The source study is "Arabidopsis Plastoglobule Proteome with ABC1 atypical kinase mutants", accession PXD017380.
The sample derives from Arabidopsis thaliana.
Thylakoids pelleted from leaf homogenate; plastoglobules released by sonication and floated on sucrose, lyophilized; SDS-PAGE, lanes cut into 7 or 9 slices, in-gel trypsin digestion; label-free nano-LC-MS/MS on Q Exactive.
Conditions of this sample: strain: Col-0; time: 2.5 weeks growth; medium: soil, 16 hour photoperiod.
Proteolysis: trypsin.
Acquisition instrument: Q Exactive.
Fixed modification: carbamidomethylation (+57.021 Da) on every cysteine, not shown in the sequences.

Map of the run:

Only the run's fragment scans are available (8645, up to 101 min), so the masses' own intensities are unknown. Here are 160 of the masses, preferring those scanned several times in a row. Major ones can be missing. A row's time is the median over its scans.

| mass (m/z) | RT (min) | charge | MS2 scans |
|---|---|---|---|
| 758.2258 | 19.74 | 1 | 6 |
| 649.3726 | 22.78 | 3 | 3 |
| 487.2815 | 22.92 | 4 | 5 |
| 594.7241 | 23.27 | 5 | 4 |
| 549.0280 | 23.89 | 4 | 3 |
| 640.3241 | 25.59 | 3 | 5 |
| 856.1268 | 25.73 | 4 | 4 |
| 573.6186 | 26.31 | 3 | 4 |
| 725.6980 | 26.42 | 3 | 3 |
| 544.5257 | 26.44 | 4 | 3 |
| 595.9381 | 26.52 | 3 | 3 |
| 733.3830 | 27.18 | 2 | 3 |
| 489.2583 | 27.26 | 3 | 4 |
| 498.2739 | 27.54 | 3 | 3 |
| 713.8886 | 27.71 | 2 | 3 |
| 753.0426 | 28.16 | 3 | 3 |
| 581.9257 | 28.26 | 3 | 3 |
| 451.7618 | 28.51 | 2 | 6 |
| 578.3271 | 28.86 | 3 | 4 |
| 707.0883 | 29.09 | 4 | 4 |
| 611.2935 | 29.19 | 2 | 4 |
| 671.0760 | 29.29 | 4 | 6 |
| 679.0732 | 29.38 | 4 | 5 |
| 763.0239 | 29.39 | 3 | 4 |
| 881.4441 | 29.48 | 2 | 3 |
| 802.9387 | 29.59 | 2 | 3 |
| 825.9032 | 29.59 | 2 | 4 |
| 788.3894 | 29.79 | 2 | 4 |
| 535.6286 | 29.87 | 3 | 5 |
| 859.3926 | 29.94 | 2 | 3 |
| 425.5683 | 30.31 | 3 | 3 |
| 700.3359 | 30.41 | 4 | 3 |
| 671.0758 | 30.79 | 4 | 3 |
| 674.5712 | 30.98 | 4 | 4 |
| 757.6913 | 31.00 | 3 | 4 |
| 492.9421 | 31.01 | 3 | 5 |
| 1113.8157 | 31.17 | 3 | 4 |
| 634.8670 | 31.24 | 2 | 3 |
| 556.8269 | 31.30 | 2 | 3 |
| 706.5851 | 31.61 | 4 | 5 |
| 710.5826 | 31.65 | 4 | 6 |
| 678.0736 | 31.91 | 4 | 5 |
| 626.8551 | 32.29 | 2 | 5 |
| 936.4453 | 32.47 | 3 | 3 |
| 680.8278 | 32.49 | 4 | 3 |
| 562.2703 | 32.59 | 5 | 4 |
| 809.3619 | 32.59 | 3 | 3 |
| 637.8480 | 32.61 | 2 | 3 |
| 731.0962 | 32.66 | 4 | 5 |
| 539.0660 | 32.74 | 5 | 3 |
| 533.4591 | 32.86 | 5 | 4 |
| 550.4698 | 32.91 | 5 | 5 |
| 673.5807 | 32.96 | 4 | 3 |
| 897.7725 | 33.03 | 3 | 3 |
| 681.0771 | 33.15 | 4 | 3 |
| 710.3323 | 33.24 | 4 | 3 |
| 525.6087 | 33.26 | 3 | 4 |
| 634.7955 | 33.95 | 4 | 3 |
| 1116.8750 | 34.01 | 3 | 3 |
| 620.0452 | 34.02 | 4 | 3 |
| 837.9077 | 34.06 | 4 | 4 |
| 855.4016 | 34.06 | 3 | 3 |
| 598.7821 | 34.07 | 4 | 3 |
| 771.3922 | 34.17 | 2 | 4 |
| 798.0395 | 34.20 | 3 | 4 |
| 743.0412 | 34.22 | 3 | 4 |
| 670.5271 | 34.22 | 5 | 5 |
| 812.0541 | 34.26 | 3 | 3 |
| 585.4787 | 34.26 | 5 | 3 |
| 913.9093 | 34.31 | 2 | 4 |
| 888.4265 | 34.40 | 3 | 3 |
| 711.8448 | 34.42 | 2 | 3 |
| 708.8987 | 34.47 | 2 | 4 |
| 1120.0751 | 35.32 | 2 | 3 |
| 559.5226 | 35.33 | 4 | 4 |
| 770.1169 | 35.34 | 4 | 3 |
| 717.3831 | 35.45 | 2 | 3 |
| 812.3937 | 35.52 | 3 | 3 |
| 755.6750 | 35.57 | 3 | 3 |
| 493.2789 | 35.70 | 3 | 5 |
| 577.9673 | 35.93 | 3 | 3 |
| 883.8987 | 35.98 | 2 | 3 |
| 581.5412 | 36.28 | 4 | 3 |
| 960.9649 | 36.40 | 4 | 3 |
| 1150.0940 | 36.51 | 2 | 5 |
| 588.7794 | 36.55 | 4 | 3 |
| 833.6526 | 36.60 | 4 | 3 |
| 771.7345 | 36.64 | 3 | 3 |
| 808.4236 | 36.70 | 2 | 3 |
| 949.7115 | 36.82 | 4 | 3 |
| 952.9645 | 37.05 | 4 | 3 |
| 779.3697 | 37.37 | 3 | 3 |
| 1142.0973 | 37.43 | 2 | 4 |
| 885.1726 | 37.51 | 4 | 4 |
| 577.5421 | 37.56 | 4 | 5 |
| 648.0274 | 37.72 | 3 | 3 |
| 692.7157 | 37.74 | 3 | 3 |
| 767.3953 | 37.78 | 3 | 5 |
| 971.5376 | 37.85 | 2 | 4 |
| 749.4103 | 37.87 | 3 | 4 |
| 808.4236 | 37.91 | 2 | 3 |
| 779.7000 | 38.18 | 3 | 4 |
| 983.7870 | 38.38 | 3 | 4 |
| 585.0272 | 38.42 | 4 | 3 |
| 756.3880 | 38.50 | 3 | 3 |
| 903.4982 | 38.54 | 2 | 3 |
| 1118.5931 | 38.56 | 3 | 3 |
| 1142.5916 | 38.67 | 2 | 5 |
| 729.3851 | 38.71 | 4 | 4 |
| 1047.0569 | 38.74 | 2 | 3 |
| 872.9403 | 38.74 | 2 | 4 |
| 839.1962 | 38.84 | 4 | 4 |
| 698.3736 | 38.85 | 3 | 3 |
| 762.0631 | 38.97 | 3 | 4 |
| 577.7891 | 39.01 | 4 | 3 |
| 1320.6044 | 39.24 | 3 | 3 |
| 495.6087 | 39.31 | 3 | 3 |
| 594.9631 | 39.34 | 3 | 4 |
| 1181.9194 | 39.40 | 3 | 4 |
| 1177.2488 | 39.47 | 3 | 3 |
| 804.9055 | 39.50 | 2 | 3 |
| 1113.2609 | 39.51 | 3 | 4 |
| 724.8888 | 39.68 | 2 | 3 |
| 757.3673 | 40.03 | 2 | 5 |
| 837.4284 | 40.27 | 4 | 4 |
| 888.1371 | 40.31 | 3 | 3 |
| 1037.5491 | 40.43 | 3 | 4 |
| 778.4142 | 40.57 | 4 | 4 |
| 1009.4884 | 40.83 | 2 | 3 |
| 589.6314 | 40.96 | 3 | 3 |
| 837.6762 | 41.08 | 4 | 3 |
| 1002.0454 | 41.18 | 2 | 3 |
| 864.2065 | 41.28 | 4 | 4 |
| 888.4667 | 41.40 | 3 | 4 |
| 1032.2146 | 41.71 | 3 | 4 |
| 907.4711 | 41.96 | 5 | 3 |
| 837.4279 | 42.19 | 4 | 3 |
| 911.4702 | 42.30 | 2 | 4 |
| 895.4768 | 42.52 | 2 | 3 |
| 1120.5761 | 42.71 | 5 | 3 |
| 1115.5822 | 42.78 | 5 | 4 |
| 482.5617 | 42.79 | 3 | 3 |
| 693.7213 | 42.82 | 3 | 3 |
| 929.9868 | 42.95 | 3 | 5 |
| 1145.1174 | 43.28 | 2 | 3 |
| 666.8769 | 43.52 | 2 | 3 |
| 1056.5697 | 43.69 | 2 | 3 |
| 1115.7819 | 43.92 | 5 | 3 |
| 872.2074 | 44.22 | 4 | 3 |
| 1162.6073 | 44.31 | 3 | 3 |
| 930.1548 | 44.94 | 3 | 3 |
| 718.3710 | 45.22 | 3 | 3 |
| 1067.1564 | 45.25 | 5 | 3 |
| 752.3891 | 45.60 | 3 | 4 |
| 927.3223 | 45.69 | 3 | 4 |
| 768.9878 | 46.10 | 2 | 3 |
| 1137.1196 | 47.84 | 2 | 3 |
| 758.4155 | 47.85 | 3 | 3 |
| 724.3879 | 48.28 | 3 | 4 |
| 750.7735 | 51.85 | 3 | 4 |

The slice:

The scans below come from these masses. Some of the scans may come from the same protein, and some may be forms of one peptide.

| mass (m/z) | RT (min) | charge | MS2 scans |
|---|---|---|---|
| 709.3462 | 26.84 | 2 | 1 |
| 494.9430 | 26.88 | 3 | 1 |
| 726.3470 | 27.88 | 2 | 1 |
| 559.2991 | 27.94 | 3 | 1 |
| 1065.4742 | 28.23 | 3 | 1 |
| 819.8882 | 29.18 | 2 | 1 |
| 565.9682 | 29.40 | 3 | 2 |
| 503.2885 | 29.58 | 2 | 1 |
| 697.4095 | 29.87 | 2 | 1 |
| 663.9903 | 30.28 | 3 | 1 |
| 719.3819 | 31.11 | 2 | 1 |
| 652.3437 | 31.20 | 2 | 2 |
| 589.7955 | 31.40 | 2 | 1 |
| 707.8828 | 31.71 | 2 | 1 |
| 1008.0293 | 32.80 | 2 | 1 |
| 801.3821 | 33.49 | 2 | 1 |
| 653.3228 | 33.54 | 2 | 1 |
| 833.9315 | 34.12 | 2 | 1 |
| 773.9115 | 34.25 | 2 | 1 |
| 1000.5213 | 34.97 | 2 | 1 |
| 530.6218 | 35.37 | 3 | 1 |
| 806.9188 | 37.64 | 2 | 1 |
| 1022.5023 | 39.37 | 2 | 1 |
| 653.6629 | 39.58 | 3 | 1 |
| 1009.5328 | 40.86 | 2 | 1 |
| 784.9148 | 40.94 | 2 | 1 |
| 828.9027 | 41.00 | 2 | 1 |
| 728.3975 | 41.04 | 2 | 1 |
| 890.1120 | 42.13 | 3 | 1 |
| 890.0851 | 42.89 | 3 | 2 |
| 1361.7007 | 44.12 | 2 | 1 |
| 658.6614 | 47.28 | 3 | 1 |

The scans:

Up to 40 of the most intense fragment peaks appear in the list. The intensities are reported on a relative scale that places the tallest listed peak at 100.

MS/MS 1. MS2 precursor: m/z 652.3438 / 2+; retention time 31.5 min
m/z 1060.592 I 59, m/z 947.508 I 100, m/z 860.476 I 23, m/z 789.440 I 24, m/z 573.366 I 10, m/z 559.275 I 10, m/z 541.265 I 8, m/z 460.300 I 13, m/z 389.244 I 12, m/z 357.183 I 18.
Rank 1: NEISASELALEK (prob. 0.99)
Source protein: MAR-binding filament-like protein 1 (MFP1, Q9LW85)
Explained peaks:
357.183 b3
389.244 y3
573.366 y5
789.440 y7
860.476 y8
947.508 y9
1060.592 y10

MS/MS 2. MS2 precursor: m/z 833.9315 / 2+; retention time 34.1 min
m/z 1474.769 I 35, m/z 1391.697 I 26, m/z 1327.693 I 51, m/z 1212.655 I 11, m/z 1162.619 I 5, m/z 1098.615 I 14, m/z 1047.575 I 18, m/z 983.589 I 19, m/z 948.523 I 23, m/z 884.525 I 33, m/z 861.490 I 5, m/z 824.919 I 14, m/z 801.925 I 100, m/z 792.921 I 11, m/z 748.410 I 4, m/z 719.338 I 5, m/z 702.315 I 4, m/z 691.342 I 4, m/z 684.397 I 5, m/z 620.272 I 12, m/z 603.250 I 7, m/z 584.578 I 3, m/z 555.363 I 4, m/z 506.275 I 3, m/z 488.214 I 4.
Rank 1: KFDNDVSLEIIAM[Oxidation]R (prob. 0.99)
Source protein: ATP-dependent zinc metalloprotease FTSH 2, chloroplastic (FTSH2, O80860)
Explained peaks:
488.214 b4-NH3
506.275 y4
555.363 y5-CH4SO
603.250 b5-NH3
620.272 b5
691.342 a6
702.315 b6-NH3
719.338 b6
748.410 y6
824.919 p-H2O++
861.490 y7
884.525 y8-CH4SO
948.523 y8
983.589 y9-CH4SO
1047.575 y9
1098.615 y10-CH4SO
1162.619 y10
1327.693 b12-H2O
1391.697 y12
1474.769 y13-CH4SO

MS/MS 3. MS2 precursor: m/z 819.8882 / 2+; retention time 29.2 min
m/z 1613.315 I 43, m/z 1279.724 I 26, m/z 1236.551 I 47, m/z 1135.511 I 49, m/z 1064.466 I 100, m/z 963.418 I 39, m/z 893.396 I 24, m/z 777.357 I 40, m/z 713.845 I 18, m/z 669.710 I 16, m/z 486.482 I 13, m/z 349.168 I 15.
Rank 1: SLTTTATADAIEECR (prob. 0.90)
Source protein: a variant or close relative of Peroxisomal acyl-coenzyme A oxidase 1 (ACX1, O65202)
Explained peaks:
777.357 y6
963.418 y8
1064.466 y9
1135.511 y10
1236.551 y11

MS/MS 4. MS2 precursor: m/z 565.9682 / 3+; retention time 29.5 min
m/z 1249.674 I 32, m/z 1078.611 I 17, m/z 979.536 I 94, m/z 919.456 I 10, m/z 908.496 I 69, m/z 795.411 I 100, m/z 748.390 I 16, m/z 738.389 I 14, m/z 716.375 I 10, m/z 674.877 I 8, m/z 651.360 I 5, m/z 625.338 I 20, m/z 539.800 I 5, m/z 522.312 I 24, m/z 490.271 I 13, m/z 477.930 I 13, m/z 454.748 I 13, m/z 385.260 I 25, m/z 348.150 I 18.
Rank 1: TVM[Oxidation]VGNVALGSEHPIR (prob. 0.99)
Source protein: 4-hydroxy-3-methylbut-2-en-1-yl diphosphate synthase (ferredoxin), chloroplastic (ISPG, F4K0E8)
Explained peaks:
385.260 y3
454.748 y8++
490.271 y9++
522.312 y4
539.800 y10++
625.338 y12++
651.360 y5
674.877 y13++
738.389 y6
748.390 y14++
795.411 y7
908.496 y8
979.536 y9
1078.611 y10
1249.674 y12

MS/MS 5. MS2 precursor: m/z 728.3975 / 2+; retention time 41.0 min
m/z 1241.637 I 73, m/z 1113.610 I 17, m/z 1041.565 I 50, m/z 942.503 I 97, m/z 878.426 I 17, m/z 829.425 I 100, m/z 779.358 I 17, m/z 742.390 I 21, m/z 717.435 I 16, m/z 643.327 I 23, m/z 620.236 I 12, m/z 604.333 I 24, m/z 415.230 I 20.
Rank 1: TLEAVLSVYSFAR (prob. 0.99)
Source protein: Pentatricopeptide repeat-containing protein At1g74850, chloroplastic (PTAC2, Q9S7Q2)
Explained peaks:
643.327 y5
742.390 y6
829.425 y7
942.503 y8
1041.565 y9
1241.637 y11

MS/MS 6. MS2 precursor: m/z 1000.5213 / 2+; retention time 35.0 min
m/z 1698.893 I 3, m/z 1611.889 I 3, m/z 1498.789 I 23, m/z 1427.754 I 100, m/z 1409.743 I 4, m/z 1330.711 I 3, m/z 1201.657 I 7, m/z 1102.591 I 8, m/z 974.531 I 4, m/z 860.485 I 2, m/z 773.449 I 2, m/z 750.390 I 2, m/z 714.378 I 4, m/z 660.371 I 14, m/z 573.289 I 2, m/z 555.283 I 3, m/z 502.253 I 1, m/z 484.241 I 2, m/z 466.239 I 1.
Rank 1: TAESLAPEVQNSIPSSLTR (prob. 0.99)
Source protein: Glycine dehydrogenase (decarboxylating) 1, mitochondrial (GLDP1, Q94B78)
Explained peaks:
484.241 b5-H2O
502.253 b5
555.283 b6-H2O
573.289 b6
660.371 y6
714.378 y13++
773.449 y7
860.485 y8
974.531 y9
1102.591 y10
1201.657 y11
1330.711 y12
1409.743 y13-H2O
1427.754 y13
1498.789 y14
1611.889 y15
1698.893 y16

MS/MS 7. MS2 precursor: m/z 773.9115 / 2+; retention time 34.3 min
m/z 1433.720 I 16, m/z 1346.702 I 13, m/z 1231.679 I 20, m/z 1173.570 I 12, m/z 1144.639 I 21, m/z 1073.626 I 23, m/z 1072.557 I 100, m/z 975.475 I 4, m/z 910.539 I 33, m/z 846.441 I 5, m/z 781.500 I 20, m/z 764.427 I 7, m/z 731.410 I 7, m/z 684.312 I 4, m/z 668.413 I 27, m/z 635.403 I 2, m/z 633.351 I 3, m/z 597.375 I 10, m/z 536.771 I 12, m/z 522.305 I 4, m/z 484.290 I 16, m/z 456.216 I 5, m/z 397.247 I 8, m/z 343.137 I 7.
Rank 1: LSDSAYEIALSHIK (prob. 0.99)
Source protein: ATP-dependent zinc metalloprotease FTSH 2, chloroplastic (FTSH2, O80860)
Explained peaks:
456.216 b5-H2O
484.290 y4
597.375 y5
668.413 y6
781.500 y7
910.539 y8
1144.639 y10
1231.679 y11
1346.702 y12

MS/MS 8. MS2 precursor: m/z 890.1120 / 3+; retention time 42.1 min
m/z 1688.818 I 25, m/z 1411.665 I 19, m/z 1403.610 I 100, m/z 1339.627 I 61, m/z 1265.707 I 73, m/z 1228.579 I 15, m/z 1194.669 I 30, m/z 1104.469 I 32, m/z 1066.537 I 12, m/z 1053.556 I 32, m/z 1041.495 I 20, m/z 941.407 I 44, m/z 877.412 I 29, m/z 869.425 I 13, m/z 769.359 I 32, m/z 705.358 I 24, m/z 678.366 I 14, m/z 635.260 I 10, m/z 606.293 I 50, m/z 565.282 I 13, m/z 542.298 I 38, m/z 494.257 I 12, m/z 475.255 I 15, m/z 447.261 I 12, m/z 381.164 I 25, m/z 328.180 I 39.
Rank 1: VLDFILGWHLAPTTYGDYPQSM[Oxidation]K (prob. 0.90)
Source protein: Beta-D-glucopyranosyl abscisate beta-glucosidase (BGLU18, Q9SE50)
Explained peaks:
447.261 a4
475.255 b4
542.298 y5-CH4SO
606.293 y5
705.358 y6-CH4SO
769.359 y6
877.412 y8-CH4SO
941.407 y8
1104.469 y9
1194.669 b10
1228.579 y21++
1265.707 b11
1339.627 y12-CH4SO
1403.610 y12

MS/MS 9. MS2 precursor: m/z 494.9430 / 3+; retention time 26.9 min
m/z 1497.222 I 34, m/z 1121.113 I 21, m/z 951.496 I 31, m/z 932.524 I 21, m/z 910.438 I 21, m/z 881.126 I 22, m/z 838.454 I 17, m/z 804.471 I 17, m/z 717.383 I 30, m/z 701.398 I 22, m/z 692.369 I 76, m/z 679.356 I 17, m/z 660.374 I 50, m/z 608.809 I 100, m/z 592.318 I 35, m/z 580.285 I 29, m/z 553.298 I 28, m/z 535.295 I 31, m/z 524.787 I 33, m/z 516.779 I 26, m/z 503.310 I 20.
Rank 1: VSNIHQVIGQM[Oxidation]IK (prob. 0.90)
Source protein: Pentatricopeptide repeat-containing protein At1g74850, chloroplastic (PTAC2, Q9S7Q2)
Explained peaks:
535.295 y4
592.318 y5
679.356 b6
692.369 y12++
804.471 y7
932.524 y8

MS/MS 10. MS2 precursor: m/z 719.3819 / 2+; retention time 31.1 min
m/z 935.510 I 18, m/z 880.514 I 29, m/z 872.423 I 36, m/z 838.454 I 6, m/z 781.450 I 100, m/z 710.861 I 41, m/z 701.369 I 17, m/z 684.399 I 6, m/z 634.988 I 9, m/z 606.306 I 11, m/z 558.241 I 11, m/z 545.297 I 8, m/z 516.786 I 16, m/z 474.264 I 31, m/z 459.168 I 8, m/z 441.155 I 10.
Rank 1: EAEEVVPPIPETK (prob. 0.90)
Source protein: Polyprotein of EF-Ts, chloroplastic (PETs, Q9SZD6)
Explained peaks:
441.155 b4-H2O
459.168 b4
474.264 y4
558.241 b5
684.399 y6
710.861 p-NH3++
781.450 y7
880.514 y8

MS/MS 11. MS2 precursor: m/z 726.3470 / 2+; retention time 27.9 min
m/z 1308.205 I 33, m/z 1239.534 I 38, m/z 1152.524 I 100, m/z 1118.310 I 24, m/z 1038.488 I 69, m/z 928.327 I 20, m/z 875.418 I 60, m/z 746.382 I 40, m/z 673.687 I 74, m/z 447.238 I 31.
Rank 1: EAVNYEAVEHYK (prob. 0.90)
Source protein: Galactolipid galactosyltransferase SFR2, chloroplastic (SFR2, Q93Y07)
Explained peaks:
447.238 y3
746.382 y6
875.418 y7
1038.488 y8
1152.524 y9

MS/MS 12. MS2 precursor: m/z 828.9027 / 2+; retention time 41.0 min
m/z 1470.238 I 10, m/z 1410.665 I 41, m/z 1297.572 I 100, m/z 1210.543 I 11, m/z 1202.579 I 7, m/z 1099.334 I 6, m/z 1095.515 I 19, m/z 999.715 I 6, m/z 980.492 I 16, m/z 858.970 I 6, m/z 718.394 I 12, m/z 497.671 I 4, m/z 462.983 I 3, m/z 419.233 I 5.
Rank 1: VFISDDFDGELFPR (prob. 0.99)
Source protein: Heat shock protein 90-5, chloroplastic (HSP90-5, Q9SIF2) (or a close relative)
Explained peaks:
718.394 y6
980.492 y8
1095.515 y9
1210.543 y10
1297.572 y11
1410.665 y12

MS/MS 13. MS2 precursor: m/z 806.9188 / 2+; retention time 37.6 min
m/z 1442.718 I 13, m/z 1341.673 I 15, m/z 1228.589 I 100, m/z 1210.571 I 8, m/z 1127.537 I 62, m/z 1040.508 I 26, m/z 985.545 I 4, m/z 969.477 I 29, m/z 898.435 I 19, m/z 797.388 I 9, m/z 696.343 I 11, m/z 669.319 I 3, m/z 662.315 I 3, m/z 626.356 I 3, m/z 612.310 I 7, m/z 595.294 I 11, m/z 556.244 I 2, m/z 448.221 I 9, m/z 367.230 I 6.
Rank 1: GITITSAATTTFWDK (prob. 0.99)
Source protein: Elongation factor G, chloroplastic (CPEFG, Q9SI75)
Explained peaks:
448.221 y3
595.294 y4
626.356 b7-H2O
696.343 y5
797.388 y6
898.435 y7
969.477 y8
1040.508 y9
1127.537 y10
1210.571 y11-H2O
1228.589 y11
1341.673 y12
1442.718 y13

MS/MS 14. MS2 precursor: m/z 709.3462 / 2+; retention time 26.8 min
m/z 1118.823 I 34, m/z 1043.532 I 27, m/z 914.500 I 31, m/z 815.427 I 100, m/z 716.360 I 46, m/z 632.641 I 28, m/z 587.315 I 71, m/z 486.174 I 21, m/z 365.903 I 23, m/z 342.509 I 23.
Rank 1: SGETEVVEPSEVR (prob. 0.90)
Source protein: Heat shock protein 90-5, chloroplastic (HSP90-5, Q9SIF2)
Explained peaks:
486.174 b5-H2O
587.315 y5
716.360 y6
815.427 y7
914.500 y8
1043.532 y9

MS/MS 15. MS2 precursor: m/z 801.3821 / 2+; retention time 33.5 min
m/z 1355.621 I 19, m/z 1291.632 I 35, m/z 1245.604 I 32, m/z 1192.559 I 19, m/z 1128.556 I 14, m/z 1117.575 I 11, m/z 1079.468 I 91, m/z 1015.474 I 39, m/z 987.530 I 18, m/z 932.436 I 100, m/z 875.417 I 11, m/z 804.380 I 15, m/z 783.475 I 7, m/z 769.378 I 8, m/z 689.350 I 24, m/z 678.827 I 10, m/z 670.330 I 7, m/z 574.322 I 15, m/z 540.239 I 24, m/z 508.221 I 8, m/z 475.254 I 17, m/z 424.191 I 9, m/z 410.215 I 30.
Rank 1: FVYLM[Oxidation]GADDVNVDK (prob. 0.99)
Source protein: NADH dehydrogenase [ubiquinone] iron-sulfur protein 1, mitochondrial (EMB1467, Q9FGI6)
Explained peaks:
410.215 b3
424.191 internal YLM[Oxidation]
475.254 y4
540.239 y10++
574.322 y5
670.330 b5
689.350 y6
804.380 y7
875.417 y8
932.436 y9
1015.474 y10-CH4SO
1079.468 y10
1128.556 y11-CH4SO
1192.559 y11
1355.621 y12

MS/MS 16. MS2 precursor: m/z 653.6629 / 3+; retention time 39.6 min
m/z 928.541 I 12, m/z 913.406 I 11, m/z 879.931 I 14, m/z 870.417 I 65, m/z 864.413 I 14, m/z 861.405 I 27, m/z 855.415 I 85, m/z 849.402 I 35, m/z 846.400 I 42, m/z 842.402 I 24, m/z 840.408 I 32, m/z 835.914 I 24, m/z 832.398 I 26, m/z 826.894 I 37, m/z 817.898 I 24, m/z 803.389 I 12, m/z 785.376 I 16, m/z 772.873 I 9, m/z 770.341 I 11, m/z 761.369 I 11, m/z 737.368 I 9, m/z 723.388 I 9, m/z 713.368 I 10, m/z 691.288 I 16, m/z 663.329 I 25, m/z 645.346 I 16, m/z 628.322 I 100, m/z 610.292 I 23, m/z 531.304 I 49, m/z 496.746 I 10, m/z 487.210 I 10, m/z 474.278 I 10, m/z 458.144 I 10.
Rank 1: no reliable match

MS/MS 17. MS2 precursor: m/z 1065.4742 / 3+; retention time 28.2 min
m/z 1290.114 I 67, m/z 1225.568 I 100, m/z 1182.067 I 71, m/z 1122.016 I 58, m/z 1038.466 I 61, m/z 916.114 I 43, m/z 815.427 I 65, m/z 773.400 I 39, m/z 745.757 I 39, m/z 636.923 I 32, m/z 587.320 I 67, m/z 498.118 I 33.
Rank 1: VEEEEESSTVNEGDDKSGETEVVEPSEVR (prob. 0.60); alternatively something unlisted (prob. 0.40)
Source protein: Heat shock protein 90-5, chloroplastic (HSP90-5, Q9SIF2), if the peptide is right
Explained peaks:
587.320 y5
773.400 y14++
815.427 y7
1038.466 y19++
1182.067 y22++
1225.568 y23++
1290.114 y24++

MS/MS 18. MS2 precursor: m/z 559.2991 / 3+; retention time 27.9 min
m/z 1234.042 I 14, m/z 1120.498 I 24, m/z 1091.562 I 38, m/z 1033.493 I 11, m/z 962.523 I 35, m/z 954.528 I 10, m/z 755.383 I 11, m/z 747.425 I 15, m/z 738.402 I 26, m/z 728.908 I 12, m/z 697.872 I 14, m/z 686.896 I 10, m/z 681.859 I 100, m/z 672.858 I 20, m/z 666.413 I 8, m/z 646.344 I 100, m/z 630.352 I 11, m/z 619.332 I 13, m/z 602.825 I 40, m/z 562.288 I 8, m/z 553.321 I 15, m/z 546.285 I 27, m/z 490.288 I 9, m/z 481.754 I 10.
Rank 1: EALASLESQKEETIK (prob. 0.99)
Source protein: AT4g32260/F10M6_100 (PDE334, Q42139)
Explained peaks:
490.288 y4
546.285 y9++
602.825 y10++
619.332 y5
646.344 y11++
672.858 y12-H2O++
681.859 y12++
738.402 y13++
747.425 y6
962.523 y8
1091.562 y9

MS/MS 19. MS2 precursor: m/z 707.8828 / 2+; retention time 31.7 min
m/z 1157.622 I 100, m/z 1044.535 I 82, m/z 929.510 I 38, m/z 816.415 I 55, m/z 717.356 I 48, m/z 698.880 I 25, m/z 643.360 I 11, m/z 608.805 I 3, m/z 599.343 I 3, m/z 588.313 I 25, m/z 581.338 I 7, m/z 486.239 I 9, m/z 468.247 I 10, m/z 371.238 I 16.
Rank 1: EKLDLVEGLQDR (prob. 0.99)
Source protein: MAR-binding filament-like protein 1 (MFP1, Q9LW85)
Explained peaks:
468.247 b4-H2O
581.338 b5-H2O
588.313 y5
599.343 b5
643.360 y11++
698.880 p-H2O++
717.356 y6
929.510 y8
1044.535 y9
1157.622 y10

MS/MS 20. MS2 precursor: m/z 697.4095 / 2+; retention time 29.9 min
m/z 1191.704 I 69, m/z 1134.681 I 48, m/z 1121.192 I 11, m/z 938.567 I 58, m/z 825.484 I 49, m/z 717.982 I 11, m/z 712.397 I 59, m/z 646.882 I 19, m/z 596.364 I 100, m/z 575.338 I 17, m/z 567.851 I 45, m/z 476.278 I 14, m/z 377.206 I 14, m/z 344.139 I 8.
Rank 1: TTGPVLIHVVTEK (prob. 0.99)
Source protein: 1-deoxy-D-xylulose-5-phosphate synthase, chloroplastic (DXS, Q38854)
Explained peaks:
377.206 y3
476.278 y4
567.851 y10++
575.338 y5
596.364 y11++
646.882 y12++
712.397 y6
825.484 y7
938.567 y8
1134.681 y10
1191.704 y11

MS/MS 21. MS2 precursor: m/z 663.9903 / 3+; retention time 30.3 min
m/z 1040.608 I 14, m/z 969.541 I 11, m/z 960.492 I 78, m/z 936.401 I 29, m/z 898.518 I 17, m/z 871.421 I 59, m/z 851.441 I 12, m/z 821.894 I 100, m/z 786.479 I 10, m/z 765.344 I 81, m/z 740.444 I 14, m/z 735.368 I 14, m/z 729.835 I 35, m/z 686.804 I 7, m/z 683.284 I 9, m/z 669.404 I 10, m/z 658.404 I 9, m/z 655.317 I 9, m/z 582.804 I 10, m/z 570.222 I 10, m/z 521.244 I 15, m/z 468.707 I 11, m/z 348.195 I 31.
Rank 1: TFVIASNCHPQTIDVCK (prob. 0.90)
Source protein: Glycine dehydrogenase (decarboxylating) 1, mitochondrial (GLDP1, Q94B78) (or a close relative)
Explained peaks:
348.195 b3
521.244 y4
729.835 y12++
735.368 y6
765.344 y13++
821.894 y14++
871.421 y15++
960.492 y8

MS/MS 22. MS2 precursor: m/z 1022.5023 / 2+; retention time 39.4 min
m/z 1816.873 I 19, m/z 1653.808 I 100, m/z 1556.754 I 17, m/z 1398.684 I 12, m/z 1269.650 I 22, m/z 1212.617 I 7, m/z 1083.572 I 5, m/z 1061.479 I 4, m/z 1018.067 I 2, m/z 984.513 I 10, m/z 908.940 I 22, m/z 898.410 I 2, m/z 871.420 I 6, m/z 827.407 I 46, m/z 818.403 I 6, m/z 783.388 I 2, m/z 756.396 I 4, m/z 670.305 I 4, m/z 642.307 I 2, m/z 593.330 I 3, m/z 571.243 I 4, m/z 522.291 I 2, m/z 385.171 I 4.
Rank 1: VQYPGTEGEVLDYAEFVK (prob. 0.99)
Source protein: Glycine dehydrogenase (decarboxylating) 1, mitochondrial (GLDP1, Q94B78)
Explained peaks:
385.171 internal PGTE
522.291 y4
593.330 y5
756.396 y6
818.403 y15-H2O++
827.407 y15++
871.420 y7
908.940 y16++
984.513 y8
1083.572 y9
1212.617 y10
1269.650 y11
1398.684 y12
1556.754 y14
1653.808 y15
1816.873 y16

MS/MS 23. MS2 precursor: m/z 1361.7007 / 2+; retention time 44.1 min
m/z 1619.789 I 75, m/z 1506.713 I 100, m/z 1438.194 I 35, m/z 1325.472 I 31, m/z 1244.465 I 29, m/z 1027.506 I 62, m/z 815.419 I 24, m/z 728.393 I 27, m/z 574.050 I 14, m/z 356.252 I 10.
Rank 1: VVDLLYDTAIISSGFTPDSPAELGNK (prob. 0.60); alternatively something unlisted (prob. 0.40)
Source protein: Heat shock protein 90-5, chloroplastic (HSP90-5, Q9SIF2), if the peptide is right
Explained peaks:
728.393 y7
815.419 y8
1027.506 y10
1506.713 y15
1619.789 y16

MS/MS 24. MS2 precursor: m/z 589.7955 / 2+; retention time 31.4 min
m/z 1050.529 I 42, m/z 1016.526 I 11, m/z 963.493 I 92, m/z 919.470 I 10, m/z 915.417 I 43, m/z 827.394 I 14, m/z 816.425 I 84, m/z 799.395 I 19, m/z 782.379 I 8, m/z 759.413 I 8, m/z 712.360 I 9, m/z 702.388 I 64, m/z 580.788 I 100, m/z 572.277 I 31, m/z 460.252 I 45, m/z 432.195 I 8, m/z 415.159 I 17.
Rank 1: QSFNLEVDAR (prob. 0.99)
Source protein: Anthranilate phosphoribosyltransferase (At1g70570, F4I5H7)
Explained peaks:
460.252 y4
572.277 b5-H2O
580.788 p-H2O++
702.388 y6
799.395 y7-NH3
816.425 y7
915.417 b8-H2O
963.493 y8
1050.529 y9

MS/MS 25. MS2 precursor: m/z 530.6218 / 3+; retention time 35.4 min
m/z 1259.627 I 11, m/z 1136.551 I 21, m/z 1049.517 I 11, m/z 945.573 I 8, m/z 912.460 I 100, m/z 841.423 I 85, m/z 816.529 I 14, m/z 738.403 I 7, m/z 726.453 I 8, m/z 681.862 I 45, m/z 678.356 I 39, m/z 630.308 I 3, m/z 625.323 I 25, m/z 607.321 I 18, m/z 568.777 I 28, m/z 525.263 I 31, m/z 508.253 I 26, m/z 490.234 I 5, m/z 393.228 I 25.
Rank 1: NLLLSHAYAVDAFR (prob. 0.99)
Source protein: Beta-D-glucopyranosyl abscisate beta-glucosidase (BGLU18, Q9SE50)
Explained peaks:
393.228 y3
508.253 y4
525.263 y9++
568.777 y10++
607.321 y5
625.323 y11++
678.356 y6
681.862 y12++
738.403 y13++
841.423 y7
912.460 y8
1049.517 y9
1136.551 y10

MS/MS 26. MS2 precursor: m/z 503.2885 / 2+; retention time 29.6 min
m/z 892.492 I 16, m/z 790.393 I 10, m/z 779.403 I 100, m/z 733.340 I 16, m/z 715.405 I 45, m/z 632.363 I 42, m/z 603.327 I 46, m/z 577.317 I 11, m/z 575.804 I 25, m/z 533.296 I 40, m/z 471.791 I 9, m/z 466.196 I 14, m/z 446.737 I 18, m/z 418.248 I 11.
Rank 1: IIM[Oxidation]VGDTLK (prob. 0.99)
Source protein: Phosphoglucan phosphatase LSF1, chloroplastic (LSF1, F4J117)
Explained peaks:
533.296 y5
632.363 y6
715.405 y7-CH4SO
779.403 y7
892.492 y8

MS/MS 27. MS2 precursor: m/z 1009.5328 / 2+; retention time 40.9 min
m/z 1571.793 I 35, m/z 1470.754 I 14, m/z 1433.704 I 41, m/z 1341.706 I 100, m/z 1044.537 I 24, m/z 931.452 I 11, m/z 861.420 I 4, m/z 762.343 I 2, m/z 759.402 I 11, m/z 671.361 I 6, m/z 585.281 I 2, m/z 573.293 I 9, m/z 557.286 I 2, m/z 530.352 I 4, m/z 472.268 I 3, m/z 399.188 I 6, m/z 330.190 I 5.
Rank 1: FLSVTEPSLLGDGGDLEIR (prob. 0.90)
Source protein: Heat shock protein 90-5, chloroplastic (HSP90-5, Q9SIF2)
Explained peaks:
671.361 y13++
759.402 y7
931.452 y9
1044.537 y10
1341.706 y13
1470.754 y14
1571.793 y15

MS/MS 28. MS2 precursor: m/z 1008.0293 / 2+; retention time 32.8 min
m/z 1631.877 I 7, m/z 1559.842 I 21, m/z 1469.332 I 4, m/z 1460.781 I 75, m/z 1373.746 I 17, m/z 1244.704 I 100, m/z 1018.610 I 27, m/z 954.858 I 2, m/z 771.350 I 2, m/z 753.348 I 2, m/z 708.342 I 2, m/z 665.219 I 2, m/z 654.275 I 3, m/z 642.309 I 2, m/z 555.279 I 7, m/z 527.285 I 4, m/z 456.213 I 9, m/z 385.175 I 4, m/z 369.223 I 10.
Rank 1: PESAAVSEPEPPTQILPPR (prob. 0.90)
Source protein: NADH dehydrogenase [ubiquinone] iron-sulfur protein 1, mitochondrial (EMB1467, Q9FGI6)
Explained peaks:
369.223 y3
385.175 b4
456.213 b5
527.285 a6
555.279 b6
642.309 b7
753.348 b8-H2O
771.350 b8
1018.610 y9
1244.704 y11
1373.746 y12
1460.781 y13
1559.842 y14

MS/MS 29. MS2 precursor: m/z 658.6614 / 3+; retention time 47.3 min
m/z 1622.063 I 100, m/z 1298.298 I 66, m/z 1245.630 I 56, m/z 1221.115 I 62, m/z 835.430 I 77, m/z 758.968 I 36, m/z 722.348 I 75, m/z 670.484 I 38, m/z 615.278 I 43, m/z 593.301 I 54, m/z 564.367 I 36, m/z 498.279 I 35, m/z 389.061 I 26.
Rank 1: AEDWLNPDVVLEAFEAR (prob. 0.90)
Source protein: Peroxisomal acyl-coenzyme A oxidase 1 (ACX1, O65202)
Explained peaks:
593.301 y5
615.278 b5
722.348 y6
835.430 y7
1245.630 y11

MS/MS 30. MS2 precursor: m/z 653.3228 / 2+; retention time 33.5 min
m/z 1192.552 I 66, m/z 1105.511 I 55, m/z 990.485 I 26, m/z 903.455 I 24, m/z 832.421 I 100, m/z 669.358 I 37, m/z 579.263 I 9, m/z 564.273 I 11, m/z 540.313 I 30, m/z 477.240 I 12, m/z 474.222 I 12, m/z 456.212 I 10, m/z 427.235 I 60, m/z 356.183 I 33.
Compared with scan 7, the neutral mass is about 241.18 Da lighter. Shifted by that mass: that scan's y6 to 427.235 (y4 here), y7 to 540.313 (y5 here), y8 to 669.358 (y6 here), y10 to 903.455 (y8 here), y11 to 990.485 (y9 here).
Rank 1: LSDSAYEIALSH (prob. 0.99)
Source protein: ATP-dependent zinc metalloprotease FTSH 2, chloroplastic (FTSH2, O80860)
Explained peaks:
427.235 y4
456.212 b5-H2O
474.222 b5
540.313 y5
669.358 y6
832.421 y7
903.455 y8
990.485 y9
1105.511 y10
1192.552 y11

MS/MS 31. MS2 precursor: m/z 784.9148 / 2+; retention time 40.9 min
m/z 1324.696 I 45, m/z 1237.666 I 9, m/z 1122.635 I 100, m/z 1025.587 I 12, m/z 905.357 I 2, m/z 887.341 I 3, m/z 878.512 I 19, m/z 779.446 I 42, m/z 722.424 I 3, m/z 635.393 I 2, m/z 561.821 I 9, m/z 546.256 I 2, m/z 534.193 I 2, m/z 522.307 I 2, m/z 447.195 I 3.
Rank 1: IMSDPFVGSLTFVR (prob. 0.99)
Source protein: Elongation factor G, chloroplastic (CPEFG, Q9SI75)
Explained peaks:
447.195 b4
522.307 y4
561.821 y10++
635.393 y5
722.424 y6
779.446 y7
878.512 y8
1025.587 y9
1122.635 y10
1237.666 y11
1324.696 y12

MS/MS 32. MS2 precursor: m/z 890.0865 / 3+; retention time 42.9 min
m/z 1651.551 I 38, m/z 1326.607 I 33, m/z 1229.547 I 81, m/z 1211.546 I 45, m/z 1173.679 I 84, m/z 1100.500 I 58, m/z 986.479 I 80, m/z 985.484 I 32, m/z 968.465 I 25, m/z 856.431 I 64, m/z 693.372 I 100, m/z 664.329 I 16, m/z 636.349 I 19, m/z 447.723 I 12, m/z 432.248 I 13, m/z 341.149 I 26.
Rank 1: VTVFHWDTPQDLEDEYGGFLSGR (prob. 0.90)
Source protein: Beta-D-glucopyranosyl abscisate beta-glucosidase (BGLU18, Q9SE50)
Explained peaks:
341.149 internal PQD
432.248 y4
636.349 y6
693.372 y7
856.431 y8
968.465 b8-H2O
985.484 y9
986.479 b8
1100.500 y10
1211.546 y11-H2O
1229.547 y11
1326.607 b11

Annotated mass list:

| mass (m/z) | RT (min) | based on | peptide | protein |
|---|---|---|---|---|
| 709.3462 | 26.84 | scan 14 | SGETEVVEPSEVR | HSP90-5 |
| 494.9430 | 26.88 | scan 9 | VSNIHQVIGQM[Oxidation]IK | PTAC2 |
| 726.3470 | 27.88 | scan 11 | EAVNYEAVEHYK | SFR2 |
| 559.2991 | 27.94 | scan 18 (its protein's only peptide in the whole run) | EALASLESQKEETIK | PDE334 (rests on one peptide) |
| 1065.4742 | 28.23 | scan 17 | VEEEEESSTVNEGDDKSGETEVVEPSEVR (uncertain) | HSP90-5, if the peptide is right |
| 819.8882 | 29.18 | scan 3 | SLTTTATADAIEECR | a variant or close relative of ACX1 |
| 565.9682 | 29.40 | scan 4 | TVM[Oxidation]VGNVALGSEHPIR | ISPG |
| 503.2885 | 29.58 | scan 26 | IIM[Oxidation]VGDTLK | LSF1 |
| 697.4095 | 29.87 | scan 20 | TTGPVLIHVVTEK | DXS |
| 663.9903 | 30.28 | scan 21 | TFVIASNCHPQTIDVCK | GLDP1 (or a close relative) |
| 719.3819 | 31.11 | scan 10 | EAEEVVPPIPETK | PETs |
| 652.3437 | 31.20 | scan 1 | NEISASELALEK | MFP1 |
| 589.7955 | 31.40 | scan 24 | QSFNLEVDAR | Anthranilate phosphoribosyltransferase (F4I5H7) |
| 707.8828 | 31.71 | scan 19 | EKLDLVEGLQDR | MFP1 |
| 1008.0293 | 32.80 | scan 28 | PESAAVSEPEPPTQILPPR | EMB1467 |
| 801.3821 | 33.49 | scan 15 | FVYLM[Oxidation]GADDVNVDK | EMB1467 |
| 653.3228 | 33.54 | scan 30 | LSDSAYEIALSH | FTSH2 |
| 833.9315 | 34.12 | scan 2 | KFDNDVSLEIIAM[Oxidation]R | FTSH2 |
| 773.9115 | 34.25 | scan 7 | LSDSAYEIALSHIK | FTSH2 |
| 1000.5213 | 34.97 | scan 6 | TAESLAPEVQNSIPSSLTR | GLDP1 |
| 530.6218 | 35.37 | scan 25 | NLLLSHAYAVDAFR | BGLU18 |
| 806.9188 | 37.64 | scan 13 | GITITSAATTTFWDK | CPEFG |
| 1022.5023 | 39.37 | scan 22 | VQYPGTEGEVLDYAEFVK | GLDP1 |
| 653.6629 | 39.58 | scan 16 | no label | - |
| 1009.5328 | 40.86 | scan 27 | FLSVTEPSLLGDGGDLEIR | HSP90-5 |
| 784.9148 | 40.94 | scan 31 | IMSDPFVGSLTFVR | CPEFG |
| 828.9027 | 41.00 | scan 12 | VFISDDFDGELFPR | HSP90-5 (or a close relative) |
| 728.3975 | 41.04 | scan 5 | TLEAVLSVYSFAR | PTAC2 |
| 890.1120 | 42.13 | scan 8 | VLDFILGWHLAPTTYGDYPQSM[Oxidation]K | BGLU18 |
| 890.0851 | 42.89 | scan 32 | VTVFHWDTPQDLEDEYGGFLSGR | BGLU18 |
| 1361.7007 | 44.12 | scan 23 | VVDLLYDTAIISSGFTPDSPAELGNK (uncertain) | HSP90-5, if the peptide is right |
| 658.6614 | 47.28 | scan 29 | AEDWLNPDVVLEAFEAR | ACX1 |

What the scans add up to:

- Scans 1 and 19: 2 peptides of MAR-binding filament-like protein 1 (MFP1, Q9LW85). These scans cover residues 259-270 and 503-514 of its 726 residues.
- Scans 2, 7 and 30: 3 peptides of ATP-dependent zinc metalloprotease FTSH 2, chloroplastic (FTSH2, O80860). These scans cover residues 414-427 and 625-638 of its 695 residues.
- Scans 3 and 29: 2 peptides of Peroxisomal acyl-coenzyme A oxidase 1 (ACX1, O65202) or of its close relatives.
- Scans 5 and 9: 2 peptides of Pentatricopeptide repeat-containing protein At1g74850, chloroplastic (PTAC2, Q9S7Q2). These scans cover residues 564-576 and 628-640 of its 862 residues.
- Scans 6, 21 and 22: 3 peptides of Glycine dehydrogenase (decarboxylating) 1, mitochondrial (GLDP1, Q94B78). These scans cover residues 238-254, 284-301 and 517-535 of its 1037 residues. 1 of the peptides could also come from a close relative.
- Scans 8, 25 and 32: 3 peptides of Beta-D-glucopyranosyl abscisate beta-glucosidase (BGLU18, Q9SE50). These scans cover residues 157-179, 252-265 and 299-321 of its 528 residues.
- Scans 12, 14 and 27: 3 peptides of Heat shock protein 90-5, chloroplastic (HSP90-5, Q9SIF2). These scans cover residues 120-138, 408-421 and 760-772 of its 780 residues. 1 of the peptides could also come from a close relative. Scans 17 and 23 may belong here too.
- Scans 13 and 31: 2 peptides of Elongation factor G, chloroplastic (CPEFG, Q9SI75). These scans cover residues 146-160 and 403-416 of its 783 residues.
- Scans 15 and 28: 2 peptides of NADH dehydrogenase [ubiquinone] iron-sulfur protein 1, mitochondrial (EMB1467, Q9FGI6). These scans cover residues 39-57 and 580-593 of its 748 residues.